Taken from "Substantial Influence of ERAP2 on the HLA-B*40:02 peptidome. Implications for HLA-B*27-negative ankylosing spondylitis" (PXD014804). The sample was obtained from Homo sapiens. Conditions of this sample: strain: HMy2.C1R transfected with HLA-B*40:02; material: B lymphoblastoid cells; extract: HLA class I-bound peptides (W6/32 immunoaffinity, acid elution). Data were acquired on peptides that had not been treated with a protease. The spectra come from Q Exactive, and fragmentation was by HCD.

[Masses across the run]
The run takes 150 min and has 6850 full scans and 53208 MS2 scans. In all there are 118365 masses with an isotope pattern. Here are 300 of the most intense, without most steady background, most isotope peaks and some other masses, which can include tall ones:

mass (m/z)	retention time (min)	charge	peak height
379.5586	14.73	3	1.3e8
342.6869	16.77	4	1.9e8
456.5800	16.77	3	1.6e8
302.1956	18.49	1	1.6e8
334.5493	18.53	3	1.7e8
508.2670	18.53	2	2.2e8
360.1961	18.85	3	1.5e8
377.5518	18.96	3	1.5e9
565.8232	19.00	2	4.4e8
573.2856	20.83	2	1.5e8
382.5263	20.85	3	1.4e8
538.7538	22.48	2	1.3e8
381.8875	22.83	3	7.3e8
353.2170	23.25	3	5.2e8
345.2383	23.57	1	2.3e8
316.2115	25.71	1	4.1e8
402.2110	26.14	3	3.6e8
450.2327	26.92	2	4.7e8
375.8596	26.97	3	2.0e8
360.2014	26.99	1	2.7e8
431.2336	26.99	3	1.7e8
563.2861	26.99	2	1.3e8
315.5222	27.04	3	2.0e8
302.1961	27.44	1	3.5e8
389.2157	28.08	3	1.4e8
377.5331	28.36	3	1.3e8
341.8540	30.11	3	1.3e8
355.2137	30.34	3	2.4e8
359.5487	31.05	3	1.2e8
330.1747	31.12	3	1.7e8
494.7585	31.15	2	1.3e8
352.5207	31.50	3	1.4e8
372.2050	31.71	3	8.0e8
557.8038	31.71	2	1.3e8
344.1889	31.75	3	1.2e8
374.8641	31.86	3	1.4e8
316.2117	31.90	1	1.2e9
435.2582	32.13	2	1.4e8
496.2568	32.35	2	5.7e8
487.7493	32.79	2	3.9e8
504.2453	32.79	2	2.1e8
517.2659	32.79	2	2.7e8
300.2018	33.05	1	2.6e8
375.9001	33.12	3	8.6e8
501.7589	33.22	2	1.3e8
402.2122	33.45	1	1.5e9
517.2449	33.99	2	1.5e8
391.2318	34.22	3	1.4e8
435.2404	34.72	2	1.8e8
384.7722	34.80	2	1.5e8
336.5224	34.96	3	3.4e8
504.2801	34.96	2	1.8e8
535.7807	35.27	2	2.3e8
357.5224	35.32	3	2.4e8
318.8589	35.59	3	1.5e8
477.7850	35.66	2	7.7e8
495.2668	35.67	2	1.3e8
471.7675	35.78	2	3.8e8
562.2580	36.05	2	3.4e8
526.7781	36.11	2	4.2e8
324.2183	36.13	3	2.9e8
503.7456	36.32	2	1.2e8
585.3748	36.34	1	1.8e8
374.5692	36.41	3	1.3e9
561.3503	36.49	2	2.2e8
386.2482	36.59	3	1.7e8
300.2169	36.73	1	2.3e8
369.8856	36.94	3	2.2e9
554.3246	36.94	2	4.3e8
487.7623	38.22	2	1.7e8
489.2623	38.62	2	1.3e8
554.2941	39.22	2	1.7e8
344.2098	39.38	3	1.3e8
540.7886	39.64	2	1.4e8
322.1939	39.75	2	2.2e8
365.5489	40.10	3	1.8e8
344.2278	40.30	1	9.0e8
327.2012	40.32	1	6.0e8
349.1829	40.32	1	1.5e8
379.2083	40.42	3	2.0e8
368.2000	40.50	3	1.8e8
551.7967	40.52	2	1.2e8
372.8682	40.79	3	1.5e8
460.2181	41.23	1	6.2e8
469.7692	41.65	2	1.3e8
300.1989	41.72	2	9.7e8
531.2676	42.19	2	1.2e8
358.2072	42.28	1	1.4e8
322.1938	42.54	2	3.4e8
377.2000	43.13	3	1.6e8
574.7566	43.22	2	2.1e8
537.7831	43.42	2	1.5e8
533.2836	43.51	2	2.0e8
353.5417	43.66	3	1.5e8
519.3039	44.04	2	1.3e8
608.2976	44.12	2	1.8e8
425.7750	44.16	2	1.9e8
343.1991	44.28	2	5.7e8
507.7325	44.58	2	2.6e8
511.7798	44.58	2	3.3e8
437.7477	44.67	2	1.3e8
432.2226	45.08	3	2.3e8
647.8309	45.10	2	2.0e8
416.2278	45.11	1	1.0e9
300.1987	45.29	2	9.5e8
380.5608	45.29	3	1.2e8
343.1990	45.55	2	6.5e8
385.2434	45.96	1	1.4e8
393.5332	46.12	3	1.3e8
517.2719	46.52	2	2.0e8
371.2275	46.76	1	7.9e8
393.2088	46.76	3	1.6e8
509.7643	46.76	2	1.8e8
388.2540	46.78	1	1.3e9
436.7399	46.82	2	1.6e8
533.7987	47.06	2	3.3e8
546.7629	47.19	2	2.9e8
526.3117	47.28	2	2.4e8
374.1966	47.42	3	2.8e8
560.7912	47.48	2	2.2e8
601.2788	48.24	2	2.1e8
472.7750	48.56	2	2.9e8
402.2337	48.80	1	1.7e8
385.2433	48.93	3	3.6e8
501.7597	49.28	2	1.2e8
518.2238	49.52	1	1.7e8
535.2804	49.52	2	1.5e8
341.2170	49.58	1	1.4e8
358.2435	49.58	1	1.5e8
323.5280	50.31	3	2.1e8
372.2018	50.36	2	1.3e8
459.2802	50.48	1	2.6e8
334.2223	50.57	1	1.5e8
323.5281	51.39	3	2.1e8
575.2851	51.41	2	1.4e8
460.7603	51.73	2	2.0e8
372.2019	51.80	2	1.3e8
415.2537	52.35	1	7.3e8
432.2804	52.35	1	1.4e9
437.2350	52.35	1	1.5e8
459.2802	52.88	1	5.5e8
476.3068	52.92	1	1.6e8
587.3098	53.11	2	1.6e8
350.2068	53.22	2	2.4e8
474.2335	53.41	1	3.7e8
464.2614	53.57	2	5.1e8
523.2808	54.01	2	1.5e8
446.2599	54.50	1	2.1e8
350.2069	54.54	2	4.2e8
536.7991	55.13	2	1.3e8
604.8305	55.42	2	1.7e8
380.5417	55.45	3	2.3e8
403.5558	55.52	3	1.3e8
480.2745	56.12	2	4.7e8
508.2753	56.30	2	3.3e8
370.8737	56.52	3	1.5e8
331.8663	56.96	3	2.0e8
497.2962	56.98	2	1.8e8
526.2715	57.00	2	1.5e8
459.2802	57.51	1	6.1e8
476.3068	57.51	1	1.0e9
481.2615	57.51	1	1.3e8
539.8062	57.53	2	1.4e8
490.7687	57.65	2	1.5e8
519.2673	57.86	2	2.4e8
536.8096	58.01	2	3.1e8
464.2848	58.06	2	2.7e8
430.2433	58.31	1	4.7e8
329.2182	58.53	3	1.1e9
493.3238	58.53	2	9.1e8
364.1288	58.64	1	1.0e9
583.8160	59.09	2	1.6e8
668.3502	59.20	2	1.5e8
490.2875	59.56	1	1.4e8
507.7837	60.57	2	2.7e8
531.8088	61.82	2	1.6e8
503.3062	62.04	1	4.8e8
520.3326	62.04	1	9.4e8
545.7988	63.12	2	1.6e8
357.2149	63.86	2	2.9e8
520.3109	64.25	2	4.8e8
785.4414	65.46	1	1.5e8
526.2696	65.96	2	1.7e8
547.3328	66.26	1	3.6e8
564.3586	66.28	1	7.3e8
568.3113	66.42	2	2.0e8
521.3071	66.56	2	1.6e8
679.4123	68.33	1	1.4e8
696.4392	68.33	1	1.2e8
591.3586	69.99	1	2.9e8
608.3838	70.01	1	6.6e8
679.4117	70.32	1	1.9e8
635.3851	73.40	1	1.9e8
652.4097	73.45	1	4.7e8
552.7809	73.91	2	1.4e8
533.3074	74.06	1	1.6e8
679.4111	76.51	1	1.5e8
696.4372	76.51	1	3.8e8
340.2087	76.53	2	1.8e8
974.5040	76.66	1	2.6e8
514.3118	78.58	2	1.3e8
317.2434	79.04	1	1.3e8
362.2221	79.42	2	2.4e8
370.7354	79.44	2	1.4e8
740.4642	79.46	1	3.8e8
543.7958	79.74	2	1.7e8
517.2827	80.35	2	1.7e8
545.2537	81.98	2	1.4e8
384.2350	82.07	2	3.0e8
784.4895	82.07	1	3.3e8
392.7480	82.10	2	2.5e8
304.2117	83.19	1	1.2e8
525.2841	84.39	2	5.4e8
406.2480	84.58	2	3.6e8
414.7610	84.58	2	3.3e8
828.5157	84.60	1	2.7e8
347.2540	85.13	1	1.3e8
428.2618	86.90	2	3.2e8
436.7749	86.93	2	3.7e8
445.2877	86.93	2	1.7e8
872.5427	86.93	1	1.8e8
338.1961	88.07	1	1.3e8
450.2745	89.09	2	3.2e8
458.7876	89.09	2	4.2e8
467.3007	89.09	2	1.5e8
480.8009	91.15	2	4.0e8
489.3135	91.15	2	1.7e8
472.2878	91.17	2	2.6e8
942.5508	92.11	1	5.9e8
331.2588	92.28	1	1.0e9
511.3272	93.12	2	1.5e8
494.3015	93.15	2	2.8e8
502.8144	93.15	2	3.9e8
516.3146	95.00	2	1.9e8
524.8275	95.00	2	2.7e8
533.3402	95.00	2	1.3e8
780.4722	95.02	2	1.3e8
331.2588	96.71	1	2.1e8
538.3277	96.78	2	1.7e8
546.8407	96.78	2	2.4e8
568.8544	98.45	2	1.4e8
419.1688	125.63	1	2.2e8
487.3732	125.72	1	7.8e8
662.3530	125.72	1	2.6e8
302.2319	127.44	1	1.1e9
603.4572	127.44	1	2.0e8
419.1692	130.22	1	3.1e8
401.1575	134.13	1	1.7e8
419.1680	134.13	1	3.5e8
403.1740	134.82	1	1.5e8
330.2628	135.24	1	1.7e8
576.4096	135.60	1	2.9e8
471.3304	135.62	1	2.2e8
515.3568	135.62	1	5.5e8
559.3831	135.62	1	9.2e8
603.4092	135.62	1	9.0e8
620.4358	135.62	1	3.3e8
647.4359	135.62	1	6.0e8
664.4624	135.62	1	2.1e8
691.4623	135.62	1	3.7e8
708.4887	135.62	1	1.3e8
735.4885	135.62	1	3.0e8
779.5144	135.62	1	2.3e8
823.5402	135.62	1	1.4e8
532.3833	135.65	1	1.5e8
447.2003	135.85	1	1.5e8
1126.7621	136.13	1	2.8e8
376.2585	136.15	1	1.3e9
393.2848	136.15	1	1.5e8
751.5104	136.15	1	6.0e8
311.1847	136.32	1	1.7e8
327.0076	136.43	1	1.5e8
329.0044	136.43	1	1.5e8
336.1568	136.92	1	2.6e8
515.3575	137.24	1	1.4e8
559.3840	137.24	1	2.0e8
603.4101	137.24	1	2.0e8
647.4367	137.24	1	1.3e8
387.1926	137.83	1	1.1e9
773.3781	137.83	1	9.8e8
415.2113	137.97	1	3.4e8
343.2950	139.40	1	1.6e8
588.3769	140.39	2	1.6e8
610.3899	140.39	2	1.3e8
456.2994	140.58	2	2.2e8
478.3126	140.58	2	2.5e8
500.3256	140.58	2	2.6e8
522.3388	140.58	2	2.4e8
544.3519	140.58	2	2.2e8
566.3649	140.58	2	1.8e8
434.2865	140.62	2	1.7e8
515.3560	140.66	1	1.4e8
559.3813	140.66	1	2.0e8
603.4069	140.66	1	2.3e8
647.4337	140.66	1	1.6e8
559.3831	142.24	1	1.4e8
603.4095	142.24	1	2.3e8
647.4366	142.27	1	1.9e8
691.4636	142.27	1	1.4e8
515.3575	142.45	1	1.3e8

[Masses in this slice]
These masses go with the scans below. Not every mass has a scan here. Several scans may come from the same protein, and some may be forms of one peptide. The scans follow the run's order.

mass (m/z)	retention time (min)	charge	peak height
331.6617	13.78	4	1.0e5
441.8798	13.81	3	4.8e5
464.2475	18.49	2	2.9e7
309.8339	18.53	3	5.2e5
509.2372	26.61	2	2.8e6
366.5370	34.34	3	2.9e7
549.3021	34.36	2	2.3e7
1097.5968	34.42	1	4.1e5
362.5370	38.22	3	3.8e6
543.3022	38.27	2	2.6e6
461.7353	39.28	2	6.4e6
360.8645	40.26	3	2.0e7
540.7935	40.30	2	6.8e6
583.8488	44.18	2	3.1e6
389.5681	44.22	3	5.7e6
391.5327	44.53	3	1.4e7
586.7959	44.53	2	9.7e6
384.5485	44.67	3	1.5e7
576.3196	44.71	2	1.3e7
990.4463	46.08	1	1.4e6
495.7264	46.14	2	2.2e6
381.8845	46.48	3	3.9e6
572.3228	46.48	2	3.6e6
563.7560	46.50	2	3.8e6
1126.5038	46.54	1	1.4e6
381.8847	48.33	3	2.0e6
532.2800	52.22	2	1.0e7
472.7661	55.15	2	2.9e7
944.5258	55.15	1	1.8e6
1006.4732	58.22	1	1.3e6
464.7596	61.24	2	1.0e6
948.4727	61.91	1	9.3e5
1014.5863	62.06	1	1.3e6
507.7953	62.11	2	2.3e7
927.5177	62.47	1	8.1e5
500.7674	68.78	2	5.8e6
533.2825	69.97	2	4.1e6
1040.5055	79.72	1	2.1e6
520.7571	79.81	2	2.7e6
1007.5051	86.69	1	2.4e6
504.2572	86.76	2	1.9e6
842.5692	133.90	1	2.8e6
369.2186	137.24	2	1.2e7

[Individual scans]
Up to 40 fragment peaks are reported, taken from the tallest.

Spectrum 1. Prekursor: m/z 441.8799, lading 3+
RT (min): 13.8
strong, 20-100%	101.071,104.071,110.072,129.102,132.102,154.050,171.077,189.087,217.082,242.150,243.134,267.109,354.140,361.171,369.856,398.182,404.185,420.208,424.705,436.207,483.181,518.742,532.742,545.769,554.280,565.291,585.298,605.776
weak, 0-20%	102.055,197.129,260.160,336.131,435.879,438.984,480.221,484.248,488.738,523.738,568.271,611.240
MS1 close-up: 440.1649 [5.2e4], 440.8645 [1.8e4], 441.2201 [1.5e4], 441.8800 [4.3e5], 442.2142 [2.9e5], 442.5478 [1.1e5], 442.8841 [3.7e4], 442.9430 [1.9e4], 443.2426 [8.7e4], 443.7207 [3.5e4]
What each peak is: 132.102 y1 +L | 260.160 y2 +Q | 484.248 y4 +SH | 585.298 y5 +T | 554.280 y9++ | 369.856 y9+++ | 217.082 b2 +SE | 354.140 b3 +H | 483.181 b4 +E | 611.240 b5 +Q | 532.742 b9++ | 242.150 y2-H2O | 243.134 y2-NH3 | 568.271 y5-NH3 | 545.769 y9-NH3++ | 336.131 b3-H2O | 523.738 b9-H2O++ | 189.087 a2 | 435.879 precursor-H2O+++ | 436.207 precursor-NH3+++ | 267.109 int. EH | 101.071 imm. Q | 102.055 imm. E | 110.072 imm. H
Candidate peptides:
#1 SEHEQKTSHQL, probability 0.99

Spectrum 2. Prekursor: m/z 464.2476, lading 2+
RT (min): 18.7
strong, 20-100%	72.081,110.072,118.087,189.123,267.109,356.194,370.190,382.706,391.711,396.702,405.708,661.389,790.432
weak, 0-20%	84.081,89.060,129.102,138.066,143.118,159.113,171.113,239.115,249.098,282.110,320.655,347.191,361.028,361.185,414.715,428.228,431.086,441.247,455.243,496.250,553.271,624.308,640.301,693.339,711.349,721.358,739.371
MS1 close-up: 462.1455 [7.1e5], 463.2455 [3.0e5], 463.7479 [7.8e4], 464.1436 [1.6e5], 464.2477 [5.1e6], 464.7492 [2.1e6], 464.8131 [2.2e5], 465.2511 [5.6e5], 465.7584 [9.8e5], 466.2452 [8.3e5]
What each peak is: 118.087 y1 +V | 189.123 y2 +A | 661.389 y7 | 790.432 y8 +E | 267.109 b2 +HE | 496.250 b4 +TK | 553.271 b5 +G | 640.301 b6 +S | 320.655 b6++ | 739.371 b7 +V | 370.190 b7++ | 405.708 b8++ +A | 171.113 y2-H2O | 249.098 b2-H2O | 721.358 b7-H2O | 361.185 b7-H2O++ | 396.702 b8-H2O++ | 239.115 a2 | 455.243 precursor-H2O++ | 72.081 imm. V | 84.081 imm. K-NH3 | 110.072 imm. H
Candidate peptides:
#1 HETKGSVAV, probability 0.99

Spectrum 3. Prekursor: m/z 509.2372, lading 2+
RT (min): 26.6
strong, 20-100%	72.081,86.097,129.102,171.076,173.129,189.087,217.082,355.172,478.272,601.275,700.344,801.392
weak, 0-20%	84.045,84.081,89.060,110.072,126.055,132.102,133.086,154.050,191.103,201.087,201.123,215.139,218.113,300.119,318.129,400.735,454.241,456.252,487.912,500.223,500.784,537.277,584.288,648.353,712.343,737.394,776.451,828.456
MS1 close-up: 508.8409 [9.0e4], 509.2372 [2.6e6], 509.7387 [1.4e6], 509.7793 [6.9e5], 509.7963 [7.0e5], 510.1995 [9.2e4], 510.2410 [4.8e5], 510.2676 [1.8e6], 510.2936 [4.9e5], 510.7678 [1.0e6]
What each peak is: 218.113 y2 +QA | 355.172 y3 +H | 454.241 y4 +V | 601.275 y5 +M(+15.99) | 700.344 y6 +V | 801.392 y7 +T | 217.082 b2 +SE | 318.129 b3 +T | 201.087 y2-NH3 | 537.277 y5-CH4SO | 737.394 y7-CH4SO | 300.119 b3-H2O | 189.087 a2 | 173.129 int. TV-CO | 201.123 int. TV | 72.081 imm. V | 84.045 imm. E-H2O | 110.072 imm. H
Candidate peptides:
#1 SETVM(+15.99)VHQA, probability 0.99

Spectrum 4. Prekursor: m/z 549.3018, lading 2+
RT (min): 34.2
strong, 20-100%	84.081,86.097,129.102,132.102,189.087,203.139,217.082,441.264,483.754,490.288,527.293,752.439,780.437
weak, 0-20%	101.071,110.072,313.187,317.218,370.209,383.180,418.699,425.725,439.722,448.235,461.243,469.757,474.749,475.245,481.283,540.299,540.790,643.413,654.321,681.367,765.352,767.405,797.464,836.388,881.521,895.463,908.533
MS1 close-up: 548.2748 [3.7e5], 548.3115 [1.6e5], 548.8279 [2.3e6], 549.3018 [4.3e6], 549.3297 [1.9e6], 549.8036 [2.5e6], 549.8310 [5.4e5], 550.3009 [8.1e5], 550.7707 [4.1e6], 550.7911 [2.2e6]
What each peak is: 132.102 y1 +L | 203.139 y2 +A | 643.413 y6 | 881.521 y8 +TH | 441.264 y8++ | 217.082 b2 +SE | 654.321 b6 | 767.405 b7 +I | 895.463 b8 +Q | 448.235 b8++ | 483.754 b9++ +A | 313.187 y3-H2O | 439.722 b8-NH3++ | 474.749 b9-H2O++ | 475.245 b9-NH3++ | 189.087 a2 | 540.299 precursor-H2O++ | 540.790 precursor-NH3++ | 84.081 imm. K-NH3 | 86.097 imm. L/I | 101.071 imm. Q | 110.072 imm. H
Candidate peptides:
#1 SETHKAIQAL, probability 0.99

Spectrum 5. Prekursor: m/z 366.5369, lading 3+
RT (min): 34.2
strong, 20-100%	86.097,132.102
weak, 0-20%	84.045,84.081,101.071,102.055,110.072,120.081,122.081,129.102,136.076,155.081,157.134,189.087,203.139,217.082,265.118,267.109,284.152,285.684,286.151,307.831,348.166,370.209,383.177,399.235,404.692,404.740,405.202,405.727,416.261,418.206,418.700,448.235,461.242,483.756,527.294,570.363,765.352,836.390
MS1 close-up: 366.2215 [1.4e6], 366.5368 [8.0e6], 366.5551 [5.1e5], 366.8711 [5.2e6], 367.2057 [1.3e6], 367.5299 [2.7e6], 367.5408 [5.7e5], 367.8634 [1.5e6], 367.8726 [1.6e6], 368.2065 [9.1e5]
The same neutral mass as scan 4, in a different charge state and at about the same time. Recurring here: that scan's b2, b8++, b9++, y1 and y2.
What each peak is: 132.102 y1 +L | 203.139 y2 +A | 217.082 b2 +SE | 448.235 b8++ | 483.756 b9++ +A | 189.087 a2 | 84.045 imm. E-H2O | 84.081 imm. K-NH3 | 86.097 imm. L/I | 101.071 imm. Q | 102.055 imm. E | 110.072 imm. H
Candidate peptides:
#1 SETHKAIQAL, probability 0.90

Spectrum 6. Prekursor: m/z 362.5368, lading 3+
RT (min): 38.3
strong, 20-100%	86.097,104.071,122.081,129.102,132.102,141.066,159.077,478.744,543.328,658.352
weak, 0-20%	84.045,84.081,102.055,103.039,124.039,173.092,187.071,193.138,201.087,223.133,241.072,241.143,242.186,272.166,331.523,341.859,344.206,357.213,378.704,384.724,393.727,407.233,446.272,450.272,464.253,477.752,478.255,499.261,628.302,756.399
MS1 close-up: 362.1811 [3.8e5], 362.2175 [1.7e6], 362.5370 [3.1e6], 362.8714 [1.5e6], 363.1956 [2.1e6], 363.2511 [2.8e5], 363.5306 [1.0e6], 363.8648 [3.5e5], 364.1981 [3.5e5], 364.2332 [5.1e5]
What each peak is: 132.102 y1 +I | 446.272 y4 +SRA | 543.328 y5 +P | 272.166 y5++ | 658.352 y6 +D | 393.727 y7++ +K | 450.272 y8++ +L | 187.071 b2 +GE | 477.752 b9++ | 384.724 y7-H2O++ | 159.077 a2 | 242.186 int. LK | 357.213 int. LKD | 84.045 imm. E-H2O | 84.081 imm. K-NH3 | 86.097 imm. L/I | 102.055 imm. E
Candidate peptides:
#1 GELKDPSRAI, probability 0.99

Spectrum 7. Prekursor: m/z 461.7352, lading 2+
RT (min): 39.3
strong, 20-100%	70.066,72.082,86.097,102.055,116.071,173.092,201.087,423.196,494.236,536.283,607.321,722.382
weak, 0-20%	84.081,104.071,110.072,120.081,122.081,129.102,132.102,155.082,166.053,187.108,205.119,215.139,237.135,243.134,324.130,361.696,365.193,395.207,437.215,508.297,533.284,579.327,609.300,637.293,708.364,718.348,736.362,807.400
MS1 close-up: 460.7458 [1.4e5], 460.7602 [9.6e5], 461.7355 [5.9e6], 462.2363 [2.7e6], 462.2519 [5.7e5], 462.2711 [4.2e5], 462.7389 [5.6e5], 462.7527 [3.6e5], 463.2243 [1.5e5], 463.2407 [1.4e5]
What each peak is: 116.071 y1 +P | 187.108 y2 +A | 609.300 y6 | 722.382 y7 +I | 361.696 y7++ | 201.087 b2 +AE | 637.293 b6 | 736.362 b7 +V | 807.400 b8 +A | 718.348 b7-H2O | 173.092 a2 | 708.364 a7 | 215.139 int. EI-CO | 237.135 int. HV | 243.134 int. EI | 324.130 int. GEH | 423.196 int. GEHV | 437.215 int. IGEH | 70.066 imm. P | 72.082 imm. V | 86.097 imm. L/I | 102.055 imm. E | 110.072 imm. H
Candidate peptides:
#1 AEIGEHVAP, probability 0.99

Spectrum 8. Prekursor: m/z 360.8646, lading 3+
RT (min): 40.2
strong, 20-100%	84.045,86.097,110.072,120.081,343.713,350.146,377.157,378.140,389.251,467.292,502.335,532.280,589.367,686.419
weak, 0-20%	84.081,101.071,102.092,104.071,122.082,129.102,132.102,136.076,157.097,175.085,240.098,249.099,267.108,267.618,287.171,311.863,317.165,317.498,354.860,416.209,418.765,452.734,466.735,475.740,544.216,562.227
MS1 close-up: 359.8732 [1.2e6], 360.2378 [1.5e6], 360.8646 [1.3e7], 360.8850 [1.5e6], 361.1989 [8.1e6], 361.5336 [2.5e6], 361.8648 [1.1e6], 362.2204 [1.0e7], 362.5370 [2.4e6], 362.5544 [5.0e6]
What each peak is: 132.102 y1 +L | 389.251 y3 +RT | 502.335 y4 +I | 589.367 y5 +S | 686.419 y6 +P | 343.713 y6++ | 240.098 b2-H2O | 377.157 b3-H2O | 378.140 b3-NH3 | 562.227 b5-NH3 | 416.209 b7-NH3++ | 466.735 b8-NH3++ | 101.071 a1 | 354.860 precursor-H2O+++ | 249.099 int. EH-H2O | 267.108 int. EH | 84.045 imm. E-H2O | 86.097 imm. L/I | 110.072 imm. H
Candidate peptides:
#1 QEHPSIRTL, probability 0.99

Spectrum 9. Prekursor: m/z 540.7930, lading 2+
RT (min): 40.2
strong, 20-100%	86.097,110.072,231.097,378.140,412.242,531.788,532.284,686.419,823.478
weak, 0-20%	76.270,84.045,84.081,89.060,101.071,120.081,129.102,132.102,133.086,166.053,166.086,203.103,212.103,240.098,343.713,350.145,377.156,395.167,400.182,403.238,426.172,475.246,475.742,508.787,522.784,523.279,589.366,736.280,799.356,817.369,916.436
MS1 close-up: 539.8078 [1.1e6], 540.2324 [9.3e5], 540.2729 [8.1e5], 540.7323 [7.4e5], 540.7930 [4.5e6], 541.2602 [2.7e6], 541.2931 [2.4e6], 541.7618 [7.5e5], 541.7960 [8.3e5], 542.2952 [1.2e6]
Same neutral mass as scan 8, at another charge and at about the same time. The peaks in common include that scan's y1, y5, y6 and y6++.
What each peak is: 132.102 y1 +L | 589.366 y5 | 686.419 y6 +P | 343.713 y6++ | 823.478 y7 +H | 412.242 y7++ | 395.167 b3 +QEH | 475.246 b8++ | 403.238 y7-H2O++ | 240.098 b2-H2O | 377.156 b3-H2O | 378.140 b3-NH3 | 101.071 a1 | 531.788 precursor-H2O++ | 532.284 precursor-NH3++ | 84.045 imm. E-H2O | 86.097 imm. L/I | 110.072 imm. H
Candidate peptides:
#1 QEHPSIRTL, probability 0.99

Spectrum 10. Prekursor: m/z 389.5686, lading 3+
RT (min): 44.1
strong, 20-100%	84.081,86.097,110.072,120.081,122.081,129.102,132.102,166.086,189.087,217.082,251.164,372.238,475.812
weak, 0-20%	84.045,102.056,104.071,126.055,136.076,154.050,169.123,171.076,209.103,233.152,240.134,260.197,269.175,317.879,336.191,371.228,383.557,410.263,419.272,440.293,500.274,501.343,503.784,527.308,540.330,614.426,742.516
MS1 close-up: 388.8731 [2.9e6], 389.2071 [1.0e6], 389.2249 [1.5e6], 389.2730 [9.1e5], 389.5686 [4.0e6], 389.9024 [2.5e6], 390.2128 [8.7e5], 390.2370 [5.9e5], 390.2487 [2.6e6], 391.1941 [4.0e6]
What each peak is: 132.102 y1 +L | 260.197 y2 +K | 501.343 y4 +LQ | 614.426 y5 +L | 742.516 y6 +K | 440.293 y7++ +H | 475.812 y8++ +A | 540.330 y9++ +E | 217.082 b2 +SE | 371.228 y3-NH3 | 189.087 a2 | 84.045 imm. E-H2O | 84.081 imm. K-NH3 | 86.097 imm. L/I | 102.056 imm. E | 110.072 imm. H
Candidate peptides:
#1 SEAHKLLQKL, probability 0.99

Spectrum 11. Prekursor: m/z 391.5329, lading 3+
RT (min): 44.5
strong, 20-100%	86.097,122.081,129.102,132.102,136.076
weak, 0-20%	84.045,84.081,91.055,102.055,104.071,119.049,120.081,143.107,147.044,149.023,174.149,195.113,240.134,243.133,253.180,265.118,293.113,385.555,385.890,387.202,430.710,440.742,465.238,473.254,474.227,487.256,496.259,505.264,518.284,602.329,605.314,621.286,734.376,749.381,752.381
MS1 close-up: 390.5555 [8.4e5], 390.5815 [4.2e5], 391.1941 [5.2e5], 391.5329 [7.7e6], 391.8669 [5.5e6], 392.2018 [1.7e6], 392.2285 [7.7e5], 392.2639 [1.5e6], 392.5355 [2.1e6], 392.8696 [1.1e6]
What each peak is: 132.102 y1 +L | 518.284 y4 +KEE | 605.314 y5 +S | 752.381 y6 +F | 440.742 y7++ +K | 505.264 y8++ +E | 293.113 b2 +YE | 243.133 y2-H2O | 734.376 y6-H2O | 496.259 y8-H2O++ | 265.118 a2 | 84.045 imm. E-H2O | 84.081 imm. K-NH3 | 86.097 imm. L/I | 102.055 imm. E | 120.081 imm. F | 136.076 imm. Y
Candidate peptides:
#1 YEKFSKEEL, probability 0.99

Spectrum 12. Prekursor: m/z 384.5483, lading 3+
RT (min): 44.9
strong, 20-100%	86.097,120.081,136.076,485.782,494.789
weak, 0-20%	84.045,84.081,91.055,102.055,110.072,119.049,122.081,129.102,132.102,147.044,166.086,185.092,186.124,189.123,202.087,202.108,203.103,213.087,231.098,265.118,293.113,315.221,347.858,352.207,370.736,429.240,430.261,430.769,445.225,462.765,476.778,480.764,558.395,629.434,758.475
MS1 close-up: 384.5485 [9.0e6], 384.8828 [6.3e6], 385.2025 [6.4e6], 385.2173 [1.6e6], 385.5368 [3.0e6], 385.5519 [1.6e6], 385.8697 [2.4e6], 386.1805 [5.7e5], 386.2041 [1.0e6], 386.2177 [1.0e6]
What each peak is: 132.102 y1 +L | 189.123 y2 +G | 558.395 y5 +KKI | 629.434 y6 +A | 315.221 y6++ | 758.475 y7 +E | 430.261 y8++ +T | 494.789 y9++ +E | 293.113 b2 +YE | 370.736 y7-H2O++ | 485.782 y9-H2O++ | 265.118 a2 | 203.103 int. ET-CO | 213.087 int. ET-H2O | 231.098 int. ET | 84.045 imm. E-H2O | 84.081 imm. K-NH3 | 86.097 imm. L/I | 102.055 imm. E | 136.076 imm. Y
Candidate peptides:
#1 YETEAKKIGL, probability 0.99

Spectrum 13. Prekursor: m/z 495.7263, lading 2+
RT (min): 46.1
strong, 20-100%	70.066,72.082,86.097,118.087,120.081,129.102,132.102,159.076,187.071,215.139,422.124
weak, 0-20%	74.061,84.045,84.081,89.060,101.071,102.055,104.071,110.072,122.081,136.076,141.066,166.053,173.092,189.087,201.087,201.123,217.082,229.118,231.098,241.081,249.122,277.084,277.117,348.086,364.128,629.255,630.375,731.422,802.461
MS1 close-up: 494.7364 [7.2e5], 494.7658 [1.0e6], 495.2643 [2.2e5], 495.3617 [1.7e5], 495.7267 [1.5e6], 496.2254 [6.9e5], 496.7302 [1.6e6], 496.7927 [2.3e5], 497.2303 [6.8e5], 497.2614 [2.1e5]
What each peak is: 118.087 y1 +V | 215.139 y2 +P | 241.081 b2-H2O | 629.255 b5-H2O | 102.055 a1 | 231.098 a2 | 277.084 int. M(+15.99)E | 70.066 imm. P | 72.082 imm. V | 84.045 imm. E-H2O | 86.097 imm. L/I | 101.071 imm. Q
Candidate peptides:
#1 EELQM(+15.99)EPV, probability 0.90

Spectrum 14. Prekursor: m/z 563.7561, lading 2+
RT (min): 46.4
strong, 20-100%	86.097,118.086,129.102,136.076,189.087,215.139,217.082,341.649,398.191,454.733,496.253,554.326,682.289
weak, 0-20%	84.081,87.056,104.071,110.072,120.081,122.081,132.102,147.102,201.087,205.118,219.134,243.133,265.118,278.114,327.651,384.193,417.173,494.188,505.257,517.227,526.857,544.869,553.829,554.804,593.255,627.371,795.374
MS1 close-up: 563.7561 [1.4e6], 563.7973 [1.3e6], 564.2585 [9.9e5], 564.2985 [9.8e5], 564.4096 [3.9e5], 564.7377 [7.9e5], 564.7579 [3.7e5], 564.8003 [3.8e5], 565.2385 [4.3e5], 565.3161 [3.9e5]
What each peak is: 118.086 y1 +V | 205.118 y2 +S | 217.082 b2 +SE | 494.188 b4 +YN | 593.255 b5 +V | 517.227 y5-NH3 | 189.087 a2 | 417.173 int. TNNS | 87.056 imm. N | 136.076 imm. Y
Candidate peptides:
#1 SEYNVTNNSV, probability 0.99

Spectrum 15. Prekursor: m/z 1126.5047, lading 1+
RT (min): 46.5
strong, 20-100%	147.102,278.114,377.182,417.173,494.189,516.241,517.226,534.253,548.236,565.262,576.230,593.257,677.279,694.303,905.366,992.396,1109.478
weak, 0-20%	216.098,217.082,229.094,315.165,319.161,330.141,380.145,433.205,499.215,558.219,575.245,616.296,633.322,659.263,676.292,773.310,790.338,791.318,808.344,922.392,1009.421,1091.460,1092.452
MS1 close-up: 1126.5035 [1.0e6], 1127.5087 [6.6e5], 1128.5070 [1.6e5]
The same neutral mass as scan 14, in a different charge state and at about the same time. Recurring here: scan 14's b2, b4 and b5.
What each peak is: 319.161 y3 +NSV | 433.205 y4 +N | 534.253 y5 +T | 633.322 y6 +V | 217.082 b2 +SE | 380.145 b3 +Y | 494.189 b4 +N | 593.257 b5 +V | 694.303 b6 +T | 808.344 b7 +N | 922.392 b8 +N | 1009.421 b9 +S | 516.241 y5-H2O | 517.226 y5-NH3 | 616.296 y6-NH3 | 575.245 b5-H2O | 576.230 b5-NH3 | 676.292 b6-H2O | 677.279 b6-NH3 | 790.338 b7-H2O | 791.318 b7-NH3 | 905.366 b8-NH3 | 992.396 b9-NH3 | 565.262 a5 | 1109.478 precursor-NH3 | 216.098 int. TN | 229.094 int. NN | 278.114 int. YN | 315.165 int. NVT | 330.141 int. TNN | 377.182 int. YNV | 417.173 int. TNNS
Candidate peptides:
#1 SEYNVTNNSV, probability 0.99

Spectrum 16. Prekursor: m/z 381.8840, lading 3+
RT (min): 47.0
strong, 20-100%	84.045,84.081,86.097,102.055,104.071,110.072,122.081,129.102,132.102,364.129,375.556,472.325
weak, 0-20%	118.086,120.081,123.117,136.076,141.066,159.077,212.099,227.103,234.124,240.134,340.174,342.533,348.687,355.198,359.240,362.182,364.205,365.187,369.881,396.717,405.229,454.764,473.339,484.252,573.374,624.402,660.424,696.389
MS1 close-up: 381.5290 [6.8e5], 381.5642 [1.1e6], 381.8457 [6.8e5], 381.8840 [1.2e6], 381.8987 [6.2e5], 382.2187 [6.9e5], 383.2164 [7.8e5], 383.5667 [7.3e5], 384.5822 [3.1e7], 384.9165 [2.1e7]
What each peak is: 132.102 y1 +L | 359.240 y3 +RA | 472.325 y4 +L | 573.374 y5 +T | 355.198 b3 +KEP | 240.134 b2-H2O | 84.045 imm. E-H2O | 84.081 imm. K-NH3 | 86.097 imm. L/I | 102.055 imm. E
Candidate peptides:
#1 KEPESTLRAL, probability 0.99

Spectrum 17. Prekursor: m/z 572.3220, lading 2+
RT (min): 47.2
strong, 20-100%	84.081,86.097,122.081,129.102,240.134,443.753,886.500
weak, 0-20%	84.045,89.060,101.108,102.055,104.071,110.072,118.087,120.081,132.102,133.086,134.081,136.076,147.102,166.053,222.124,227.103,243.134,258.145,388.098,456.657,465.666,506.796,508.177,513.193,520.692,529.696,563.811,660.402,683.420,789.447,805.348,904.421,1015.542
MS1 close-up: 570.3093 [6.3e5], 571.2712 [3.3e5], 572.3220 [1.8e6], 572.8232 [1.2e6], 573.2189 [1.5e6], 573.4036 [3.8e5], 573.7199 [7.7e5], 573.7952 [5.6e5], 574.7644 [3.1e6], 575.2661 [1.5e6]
What each peak is: 132.102 y1 +L | 660.402 y6 | 789.447 y7 +E | 886.500 y8 +P | 443.753 y8++ | 1015.542 y9 +E | 258.145 b2 +KE | 240.134 b2-H2O | 101.108 a1 | 563.811 precursor-NH3++ | 227.103 int. EP | 84.045 imm. E-H2O | 84.081 imm. K-NH3 | 86.097 imm. L/I | 102.055 imm. E
Candidate peptides:
#1 KEPESTLRAL, probability 0.99

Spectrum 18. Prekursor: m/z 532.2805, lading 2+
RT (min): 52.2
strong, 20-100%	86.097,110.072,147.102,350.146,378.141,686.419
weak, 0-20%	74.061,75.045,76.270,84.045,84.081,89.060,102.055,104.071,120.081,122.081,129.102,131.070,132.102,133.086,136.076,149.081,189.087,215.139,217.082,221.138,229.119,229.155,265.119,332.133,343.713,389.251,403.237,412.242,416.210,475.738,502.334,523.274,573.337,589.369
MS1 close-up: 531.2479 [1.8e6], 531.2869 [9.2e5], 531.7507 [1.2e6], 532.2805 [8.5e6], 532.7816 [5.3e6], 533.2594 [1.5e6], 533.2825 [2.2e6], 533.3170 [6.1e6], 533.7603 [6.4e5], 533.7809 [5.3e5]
Relative to scan 9, this peptide measures about 17.03 Da lighter. The peaks in common include that scan's y1, y5, y6, y6++ and y7++. Moved by the same mass: scan 9's b3 to 378.141.
What each peak is: 132.102 y1 +L | 389.251 y3 +RT | 502.334 y4 +I | 589.369 y5 +S | 686.419 y6 +P | 343.713 y6++ | 412.242 y7++ +H | 378.141 b3 +(-17.03)-QEH | 416.210 b7++ | 215.139 y2-H2O | 403.237 y7-H2O++ | 84.045 a1 | 350.146 a3 | 523.274 precursor-H2O++ | 74.061 imm. T | 86.097 imm. L/I | 102.055 imm. E | 110.072 imm. H
Candidate peptides:
#1 (-17.03)-QEHPSIRTL, probability 0.99

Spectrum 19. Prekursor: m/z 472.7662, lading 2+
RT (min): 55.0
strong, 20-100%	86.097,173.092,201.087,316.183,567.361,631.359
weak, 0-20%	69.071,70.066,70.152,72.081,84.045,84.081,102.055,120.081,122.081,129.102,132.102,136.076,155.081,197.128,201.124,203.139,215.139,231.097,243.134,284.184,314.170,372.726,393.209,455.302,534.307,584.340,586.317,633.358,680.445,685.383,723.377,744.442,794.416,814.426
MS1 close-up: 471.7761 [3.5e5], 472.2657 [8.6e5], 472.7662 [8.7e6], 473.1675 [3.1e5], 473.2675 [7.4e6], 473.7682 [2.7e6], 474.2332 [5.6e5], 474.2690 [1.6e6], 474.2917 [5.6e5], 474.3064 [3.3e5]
What each peak is: 534.307 y4 | 631.359 y5 +P | 316.183 y5++ | 744.442 y6 +I | 372.726 y6++ | 201.087 b2 +AE | 314.170 b3 +I | 201.124 y2-CH4SO | 567.361 y5-CH4SO | 284.184 y5-CH4SO++ | 680.445 y6-CH4SO | 393.209 b4-H2O | 173.092 a2 | 215.139 int. EI-CO | 243.134 int. EI | 70.066 imm. P | 72.081 imm. V | 84.045 imm. E-H2O | 86.097 imm. L/I | 102.055 imm. E
Candidate peptides:
#1 AEIPLRM(+15.99)V, probability 0.90

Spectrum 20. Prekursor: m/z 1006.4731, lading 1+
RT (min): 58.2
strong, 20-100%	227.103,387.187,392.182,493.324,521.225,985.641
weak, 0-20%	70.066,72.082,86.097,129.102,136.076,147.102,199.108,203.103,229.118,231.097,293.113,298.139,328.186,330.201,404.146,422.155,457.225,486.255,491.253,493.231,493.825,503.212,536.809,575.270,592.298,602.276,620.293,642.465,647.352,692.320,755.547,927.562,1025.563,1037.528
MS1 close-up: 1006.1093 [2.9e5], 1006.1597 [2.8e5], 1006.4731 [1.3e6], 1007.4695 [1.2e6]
What each peak is: 387.187 y4 | 486.255 y5 +V | 229.118 b2 +VE | 392.182 b3 +Y | 521.225 b4 +E | 620.293 b5 +V | 503.212 b4-H2O | 602.276 b5-H2O | 493.231 a4 | 592.298 a5 | 199.108 int. PE-CO | 227.103 int. PE | 293.113 int. EY | 298.139 int. PEA | 404.146 int. EYE-H2O | 422.155 int. EYE | 70.066 imm. P | 72.082 imm. V | 136.076 imm. Y
Candidate peptides:
#1 VEYEVPEAA, probability 0.99

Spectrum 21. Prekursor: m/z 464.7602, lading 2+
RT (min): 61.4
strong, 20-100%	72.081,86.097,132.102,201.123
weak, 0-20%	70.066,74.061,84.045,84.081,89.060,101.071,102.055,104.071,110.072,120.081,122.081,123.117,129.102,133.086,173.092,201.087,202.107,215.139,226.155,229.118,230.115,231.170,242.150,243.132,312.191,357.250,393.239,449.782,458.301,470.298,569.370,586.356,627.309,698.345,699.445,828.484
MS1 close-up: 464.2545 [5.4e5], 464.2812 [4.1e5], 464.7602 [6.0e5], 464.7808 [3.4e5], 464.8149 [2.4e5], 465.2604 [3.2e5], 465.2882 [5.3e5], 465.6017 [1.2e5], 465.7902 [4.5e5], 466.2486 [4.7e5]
What each peak is: 132.102 y1 +L | 231.170 y2 +V | 627.309 b7 | 698.345 b8 +A | 101.071 a1 | 230.115 a2 | 173.092 int. EA-CO | 201.087 int. EA | 242.150 int. AVA | 72.081 imm. V | 84.045 imm. E-H2O | 86.097 imm. L/I | 102.055 imm. E
Candidate peptides:
#1 QEAVAGAAVL, probability 0.50

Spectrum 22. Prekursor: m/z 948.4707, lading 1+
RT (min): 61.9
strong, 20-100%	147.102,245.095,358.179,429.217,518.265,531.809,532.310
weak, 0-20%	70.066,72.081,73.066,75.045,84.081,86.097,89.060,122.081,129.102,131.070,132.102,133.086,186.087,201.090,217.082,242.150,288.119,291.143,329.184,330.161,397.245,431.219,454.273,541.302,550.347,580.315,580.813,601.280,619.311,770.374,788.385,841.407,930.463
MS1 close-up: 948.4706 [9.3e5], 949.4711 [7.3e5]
What each peak is: 518.265 y5 | 619.311 y6 +T | 217.082 b2 +SE | 330.161 b3 +L | 431.219 b4 +T | 788.385 b7 +PM(+15.99)L | 770.374 b7-H2O | 841.407 b8-H2O | 930.463 precursor-H2O | 358.179 int. PM(+15.99)L | 429.217 int. PM(+15.99)LA | 70.066 imm. P | 86.097 imm. L/I
Candidate peptides:
#1 SELTPM(+15.99)LAA, probability 0.99

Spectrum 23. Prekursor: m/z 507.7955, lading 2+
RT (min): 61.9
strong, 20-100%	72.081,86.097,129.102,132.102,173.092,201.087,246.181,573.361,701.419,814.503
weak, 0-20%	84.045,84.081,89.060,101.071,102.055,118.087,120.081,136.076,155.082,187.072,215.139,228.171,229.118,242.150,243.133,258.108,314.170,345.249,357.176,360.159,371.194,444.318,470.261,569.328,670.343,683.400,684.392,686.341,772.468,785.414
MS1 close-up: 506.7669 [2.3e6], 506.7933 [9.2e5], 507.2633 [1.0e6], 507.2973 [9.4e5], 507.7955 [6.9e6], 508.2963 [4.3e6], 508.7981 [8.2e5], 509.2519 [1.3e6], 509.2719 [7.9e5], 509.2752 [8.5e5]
What each peak is: 118.087 y1 +V | 246.181 y2 +K | 345.249 y3 +V | 444.318 y4 +V | 573.361 y5 +E | 701.419 y6 +Q | 814.503 y7 +L | 201.087 b2 +AE | 314.170 b3 +L | 670.343 b6 +QEV | 228.171 y2-H2O | 684.392 y6-NH3 | 173.092 a2 | 215.139 int. EL-CO | 229.118 int. EV | 242.150 int. LQ | 243.133 int. EL | 258.108 int. QE | 357.176 int. QEV | 371.194 int. ELQ | 470.261 int. LQEV | 72.081 imm. V | 84.045 imm. E-H2O | 84.081 imm. K-NH3 | 86.097 imm. L/I | 101.071 imm. Q | 102.055 imm. E
Candidate peptides:
#1 AELQEVVKV, probability 0.99

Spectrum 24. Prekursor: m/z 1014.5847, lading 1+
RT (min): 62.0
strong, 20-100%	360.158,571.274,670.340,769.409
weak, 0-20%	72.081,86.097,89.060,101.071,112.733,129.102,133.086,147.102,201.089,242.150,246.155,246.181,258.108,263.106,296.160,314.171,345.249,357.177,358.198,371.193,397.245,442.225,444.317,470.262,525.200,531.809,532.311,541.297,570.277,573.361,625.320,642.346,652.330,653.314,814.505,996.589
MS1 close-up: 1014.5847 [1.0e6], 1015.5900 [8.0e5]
The same neutral mass as scan 23, at another charge and at about the same time. Shared peaks include that scan's b2, b3, b6, y2, y3, y4, y5 and y7.
What each peak is: 246.181 y2 +KV | 345.249 y3 +V | 444.317 y4 +V | 573.361 y5 +E | 814.505 y7 +LQ | 201.089 b2 +AE | 314.171 b3 +L | 442.225 b4 +Q | 571.274 b5 +E | 670.340 b6 +V | 769.409 b7 +V | 652.330 b6-H2O | 653.314 b6-NH3 | 642.346 a6 | 242.150 int. LQ | 258.108 int. QE | 357.177 int. QEV | 371.193 int. ELQ | 470.262 int. LQEV | 72.081 imm. V | 86.097 imm. L/I | 101.071 imm. Q
Candidate peptides:
#1 AELQEVVKV, probability 0.99

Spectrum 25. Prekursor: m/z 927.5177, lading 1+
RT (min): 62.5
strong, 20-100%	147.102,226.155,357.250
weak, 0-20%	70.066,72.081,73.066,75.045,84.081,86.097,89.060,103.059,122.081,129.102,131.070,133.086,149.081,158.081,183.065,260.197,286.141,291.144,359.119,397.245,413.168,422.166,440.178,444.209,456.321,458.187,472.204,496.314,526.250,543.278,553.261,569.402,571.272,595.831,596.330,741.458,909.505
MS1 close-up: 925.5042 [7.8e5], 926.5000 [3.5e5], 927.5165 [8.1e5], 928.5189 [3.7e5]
What each peak is: 260.197 y2 +KI | 357.250 y3 +P | 456.321 y4 +V | 569.402 y5 +I | 359.119 b4 | 472.204 b5 +I | 571.272 b6 +V | 553.261 b6-H2O | 444.209 a5 | 543.278 a6 | 909.505 precursor-H2O | 226.155 int. PK | 286.141 int. GDI | 70.066 imm. P | 72.081 imm. V | 84.081 imm. K-NH3 | 86.097 imm. L/I
Candidate peptides:
#1 GEGDIVPKI, probability 0.95

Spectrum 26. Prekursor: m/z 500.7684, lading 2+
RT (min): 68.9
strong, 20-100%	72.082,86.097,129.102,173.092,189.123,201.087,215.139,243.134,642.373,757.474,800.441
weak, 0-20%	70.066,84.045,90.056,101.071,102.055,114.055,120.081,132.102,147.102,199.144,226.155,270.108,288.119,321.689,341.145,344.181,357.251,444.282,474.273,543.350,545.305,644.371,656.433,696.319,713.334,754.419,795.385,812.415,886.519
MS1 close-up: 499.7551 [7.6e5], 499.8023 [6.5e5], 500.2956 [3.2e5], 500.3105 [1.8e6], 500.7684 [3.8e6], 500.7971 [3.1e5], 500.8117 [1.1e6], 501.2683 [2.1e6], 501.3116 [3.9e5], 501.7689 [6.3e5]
What each peak is: 90.056 y1 +A | 189.123 y2 +V | 444.282 y5 +GVV | 201.087 b2 +AE | 812.415 b8 | 696.319 b7-NH3 | 795.385 b8-NH3 | 173.092 a2 | 199.144 int. VV | 215.139 int. EL-CO | 243.134 int. EL | 72.082 imm. V | 84.045 imm. E-H2O | 86.097 imm. L/I | 102.055 imm. E
Candidate peptides:
#1 AENELGVVVA, probability 0.95

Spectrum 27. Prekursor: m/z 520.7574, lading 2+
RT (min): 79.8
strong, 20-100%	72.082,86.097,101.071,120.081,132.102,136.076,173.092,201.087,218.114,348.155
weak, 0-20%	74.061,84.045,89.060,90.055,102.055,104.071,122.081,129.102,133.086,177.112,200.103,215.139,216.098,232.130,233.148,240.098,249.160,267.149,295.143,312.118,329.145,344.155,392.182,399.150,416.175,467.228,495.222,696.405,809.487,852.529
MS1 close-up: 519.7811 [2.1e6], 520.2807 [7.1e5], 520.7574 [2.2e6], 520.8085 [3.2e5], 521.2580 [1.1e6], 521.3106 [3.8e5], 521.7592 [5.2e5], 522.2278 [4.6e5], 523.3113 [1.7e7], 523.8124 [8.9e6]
What each peak is: 90.055 y1 +A | 218.114 y2 +Q | 201.087 b2 +AE | 348.155 b3 +F | 495.222 b4 +F | 200.103 y2-H2O | 329.145 y3-NH3 | 416.175 y4-NH3 | 173.092 a2 | 467.228 a4 | 216.098 int. SQ | 267.149 int. FF-CO | 295.143 int. FF | 344.155 int. SQQ | 84.045 imm. E-H2O | 86.097 imm. L/I | 101.071 imm. Q | 102.055 imm. E | 120.081 imm. F
Candidate peptides:
#1 AEFFLSQQA, probability 0.99

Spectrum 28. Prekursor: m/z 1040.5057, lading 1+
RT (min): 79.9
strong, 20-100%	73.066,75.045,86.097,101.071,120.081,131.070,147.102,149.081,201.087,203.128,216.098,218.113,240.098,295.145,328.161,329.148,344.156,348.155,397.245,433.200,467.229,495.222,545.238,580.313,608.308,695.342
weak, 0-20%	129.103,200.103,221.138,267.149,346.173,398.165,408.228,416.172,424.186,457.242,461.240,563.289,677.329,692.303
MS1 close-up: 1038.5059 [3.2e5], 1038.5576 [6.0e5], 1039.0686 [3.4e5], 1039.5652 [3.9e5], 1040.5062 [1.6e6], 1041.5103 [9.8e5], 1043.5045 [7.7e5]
The same neutral mass as scan 27, in a different charge state and at about the same time. Recurring here: that scan's b2, b3, b4 and y2.
What each peak is: 218.113 y2 +QA | 346.173 y3 +Q | 433.200 y4 +S | 201.087 b2 +AE | 348.155 b3 +F | 495.222 b4 +F | 608.308 b5 +L | 695.342 b6 +S | 200.103 y2-H2O | 328.161 y3-H2O | 677.329 b6-H2O | 467.229 a4 | 580.313 a5 | 344.156 int. SQQ | 408.228 int. FFL | 424.186 int. EFF | 457.242 int. LSQQ | 86.097 imm. L/I | 101.071 imm. Q | 120.081 imm. F
Candidate peptides:
#1 AEFFLSQQA, probability 0.99

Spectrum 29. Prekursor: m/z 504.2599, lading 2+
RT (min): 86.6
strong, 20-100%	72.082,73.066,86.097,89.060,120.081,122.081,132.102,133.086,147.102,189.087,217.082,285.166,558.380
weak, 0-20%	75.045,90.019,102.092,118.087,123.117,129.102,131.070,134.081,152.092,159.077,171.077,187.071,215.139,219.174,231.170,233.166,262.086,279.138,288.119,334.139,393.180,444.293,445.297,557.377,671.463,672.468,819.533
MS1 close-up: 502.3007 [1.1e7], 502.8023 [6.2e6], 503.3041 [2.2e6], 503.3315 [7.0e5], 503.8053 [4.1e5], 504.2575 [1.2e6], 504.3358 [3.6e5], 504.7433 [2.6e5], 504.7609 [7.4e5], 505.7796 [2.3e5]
What each peak is: 132.102 y1 +L | 279.138 y2 +M(+15.99) | 393.180 y3 +N | 217.082 b2 +SE | 288.119 b3 +A | 215.139 y2-CH4SO | 189.087 a2 | 86.097 imm. L/I
Candidate peptides:
#1 SEATLLNM(+15.99)L, probability 0.95

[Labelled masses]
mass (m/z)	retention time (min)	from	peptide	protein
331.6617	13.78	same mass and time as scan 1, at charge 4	SEHEQKTSHQL	ICE1
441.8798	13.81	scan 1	SEHEQKTSHQL	ICE1
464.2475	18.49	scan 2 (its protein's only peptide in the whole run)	HETKGSVAV	RBM19 (rests on one peptide)
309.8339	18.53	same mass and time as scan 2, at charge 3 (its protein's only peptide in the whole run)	HETKGSVAV	RBM19 (rests on one peptide)
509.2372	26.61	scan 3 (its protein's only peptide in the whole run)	SETVM(+15.99)VHQA	SUSD6 (rests on one peptide)
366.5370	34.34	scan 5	SETHKAIQAL	PUF60
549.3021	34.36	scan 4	SETHKAIQAL	PUF60
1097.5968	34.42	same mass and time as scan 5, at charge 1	SETHKAIQAL	PUF60
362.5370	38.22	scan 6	GELKDPSRAI	SLC12A9
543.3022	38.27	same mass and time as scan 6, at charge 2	GELKDPSRAI	SLC12A9
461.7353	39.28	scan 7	AEIGEHVAP	CAD
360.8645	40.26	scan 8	QEHPSIRTL	IPO5
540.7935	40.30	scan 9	QEHPSIRTL	IPO5
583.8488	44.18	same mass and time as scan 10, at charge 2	SEAHKLLQKL	ANAPC5
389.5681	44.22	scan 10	SEAHKLLQKL	ANAPC5
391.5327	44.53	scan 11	YEKFSKEEL	CDC5L
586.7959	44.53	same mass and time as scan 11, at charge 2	YEKFSKEEL	CDC5L
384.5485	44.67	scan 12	YETEAKKIGL	RBM25
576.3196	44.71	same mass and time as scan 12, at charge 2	YETEAKKIGL	RBM25
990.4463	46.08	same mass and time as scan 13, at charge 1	EELQM(+15.99)EPV	RABAC1
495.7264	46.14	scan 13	EELQM(+15.99)EPV	RABAC1
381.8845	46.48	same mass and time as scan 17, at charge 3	KEPESTLRAL	RBM25
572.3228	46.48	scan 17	KEPESTLRAL	RBM25
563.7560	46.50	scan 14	SEYNVTNNSV	CDC5L
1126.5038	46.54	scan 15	SEYNVTNNSV	CDC5L
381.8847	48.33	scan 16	KEPESTLRAL	RBM25
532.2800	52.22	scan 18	(-17.03)-QEHPSIRTL	IPO5
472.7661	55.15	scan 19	AEIPLRM(+15.99)V	KIF2C
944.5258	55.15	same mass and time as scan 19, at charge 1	AEIPLRM(+15.99)V	KIF2C
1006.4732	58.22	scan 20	VEYEVPEAA	PUF60
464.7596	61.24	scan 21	QEAVAGAAVL (uncertain)	PUF60, if the peptide is right
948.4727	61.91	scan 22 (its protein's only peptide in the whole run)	SELTPM(+15.99)LAA	TCERG1 (rests on one peptide)
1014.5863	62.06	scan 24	AELQEVVKV	CDC5L
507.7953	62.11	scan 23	AELQEVVKV	CDC5L
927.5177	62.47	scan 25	GEGDIVPKI	KIF20A
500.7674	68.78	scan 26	AENELGVVVA	EXOSC1
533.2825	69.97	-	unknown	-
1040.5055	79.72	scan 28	AEFFLSQQA	ANAPC5
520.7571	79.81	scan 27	AEFFLSQQA	ANAPC5
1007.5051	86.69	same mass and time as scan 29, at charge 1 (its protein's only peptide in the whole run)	SEATLLNM(+15.99)L	RPLP0P6 (or a close relative) (rests on one peptide)
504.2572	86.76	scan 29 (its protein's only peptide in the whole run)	SEATLLNM(+15.99)L	RPLP0P6 (or a close relative) (rests on one peptide)
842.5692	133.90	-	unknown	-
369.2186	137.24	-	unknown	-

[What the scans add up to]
- Scans 4, 5 and 20: 2 peptides of Poly(U)-binding-splicing factor PUF60 (PUF60, Q9UHX1). These scans cover residues 175-183 and 523-532 of its 559 residues. Scan 21 may belong here too.
- Scans 10, 27 and 28: 2 peptides of Anaphase-promoting complex subunit 5 (ANAPC5, Q9UJX4). These scans cover residues 212-220 and 558-567 of its 755 residues.
- Scans 11, 14, 15, 23 and 24: 3 peptides of Cell division cycle 5-like protein (CDC5L, Q99459). These scans cover residues 305-313, 339-348 and 621-629 of its 802 residues.
- Scans 12, 16 and 17: 2 peptides of RNA-binding protein 25 (RBM25, P49756). These scans cover residues 135-144 and 832-841 of its 843 residues.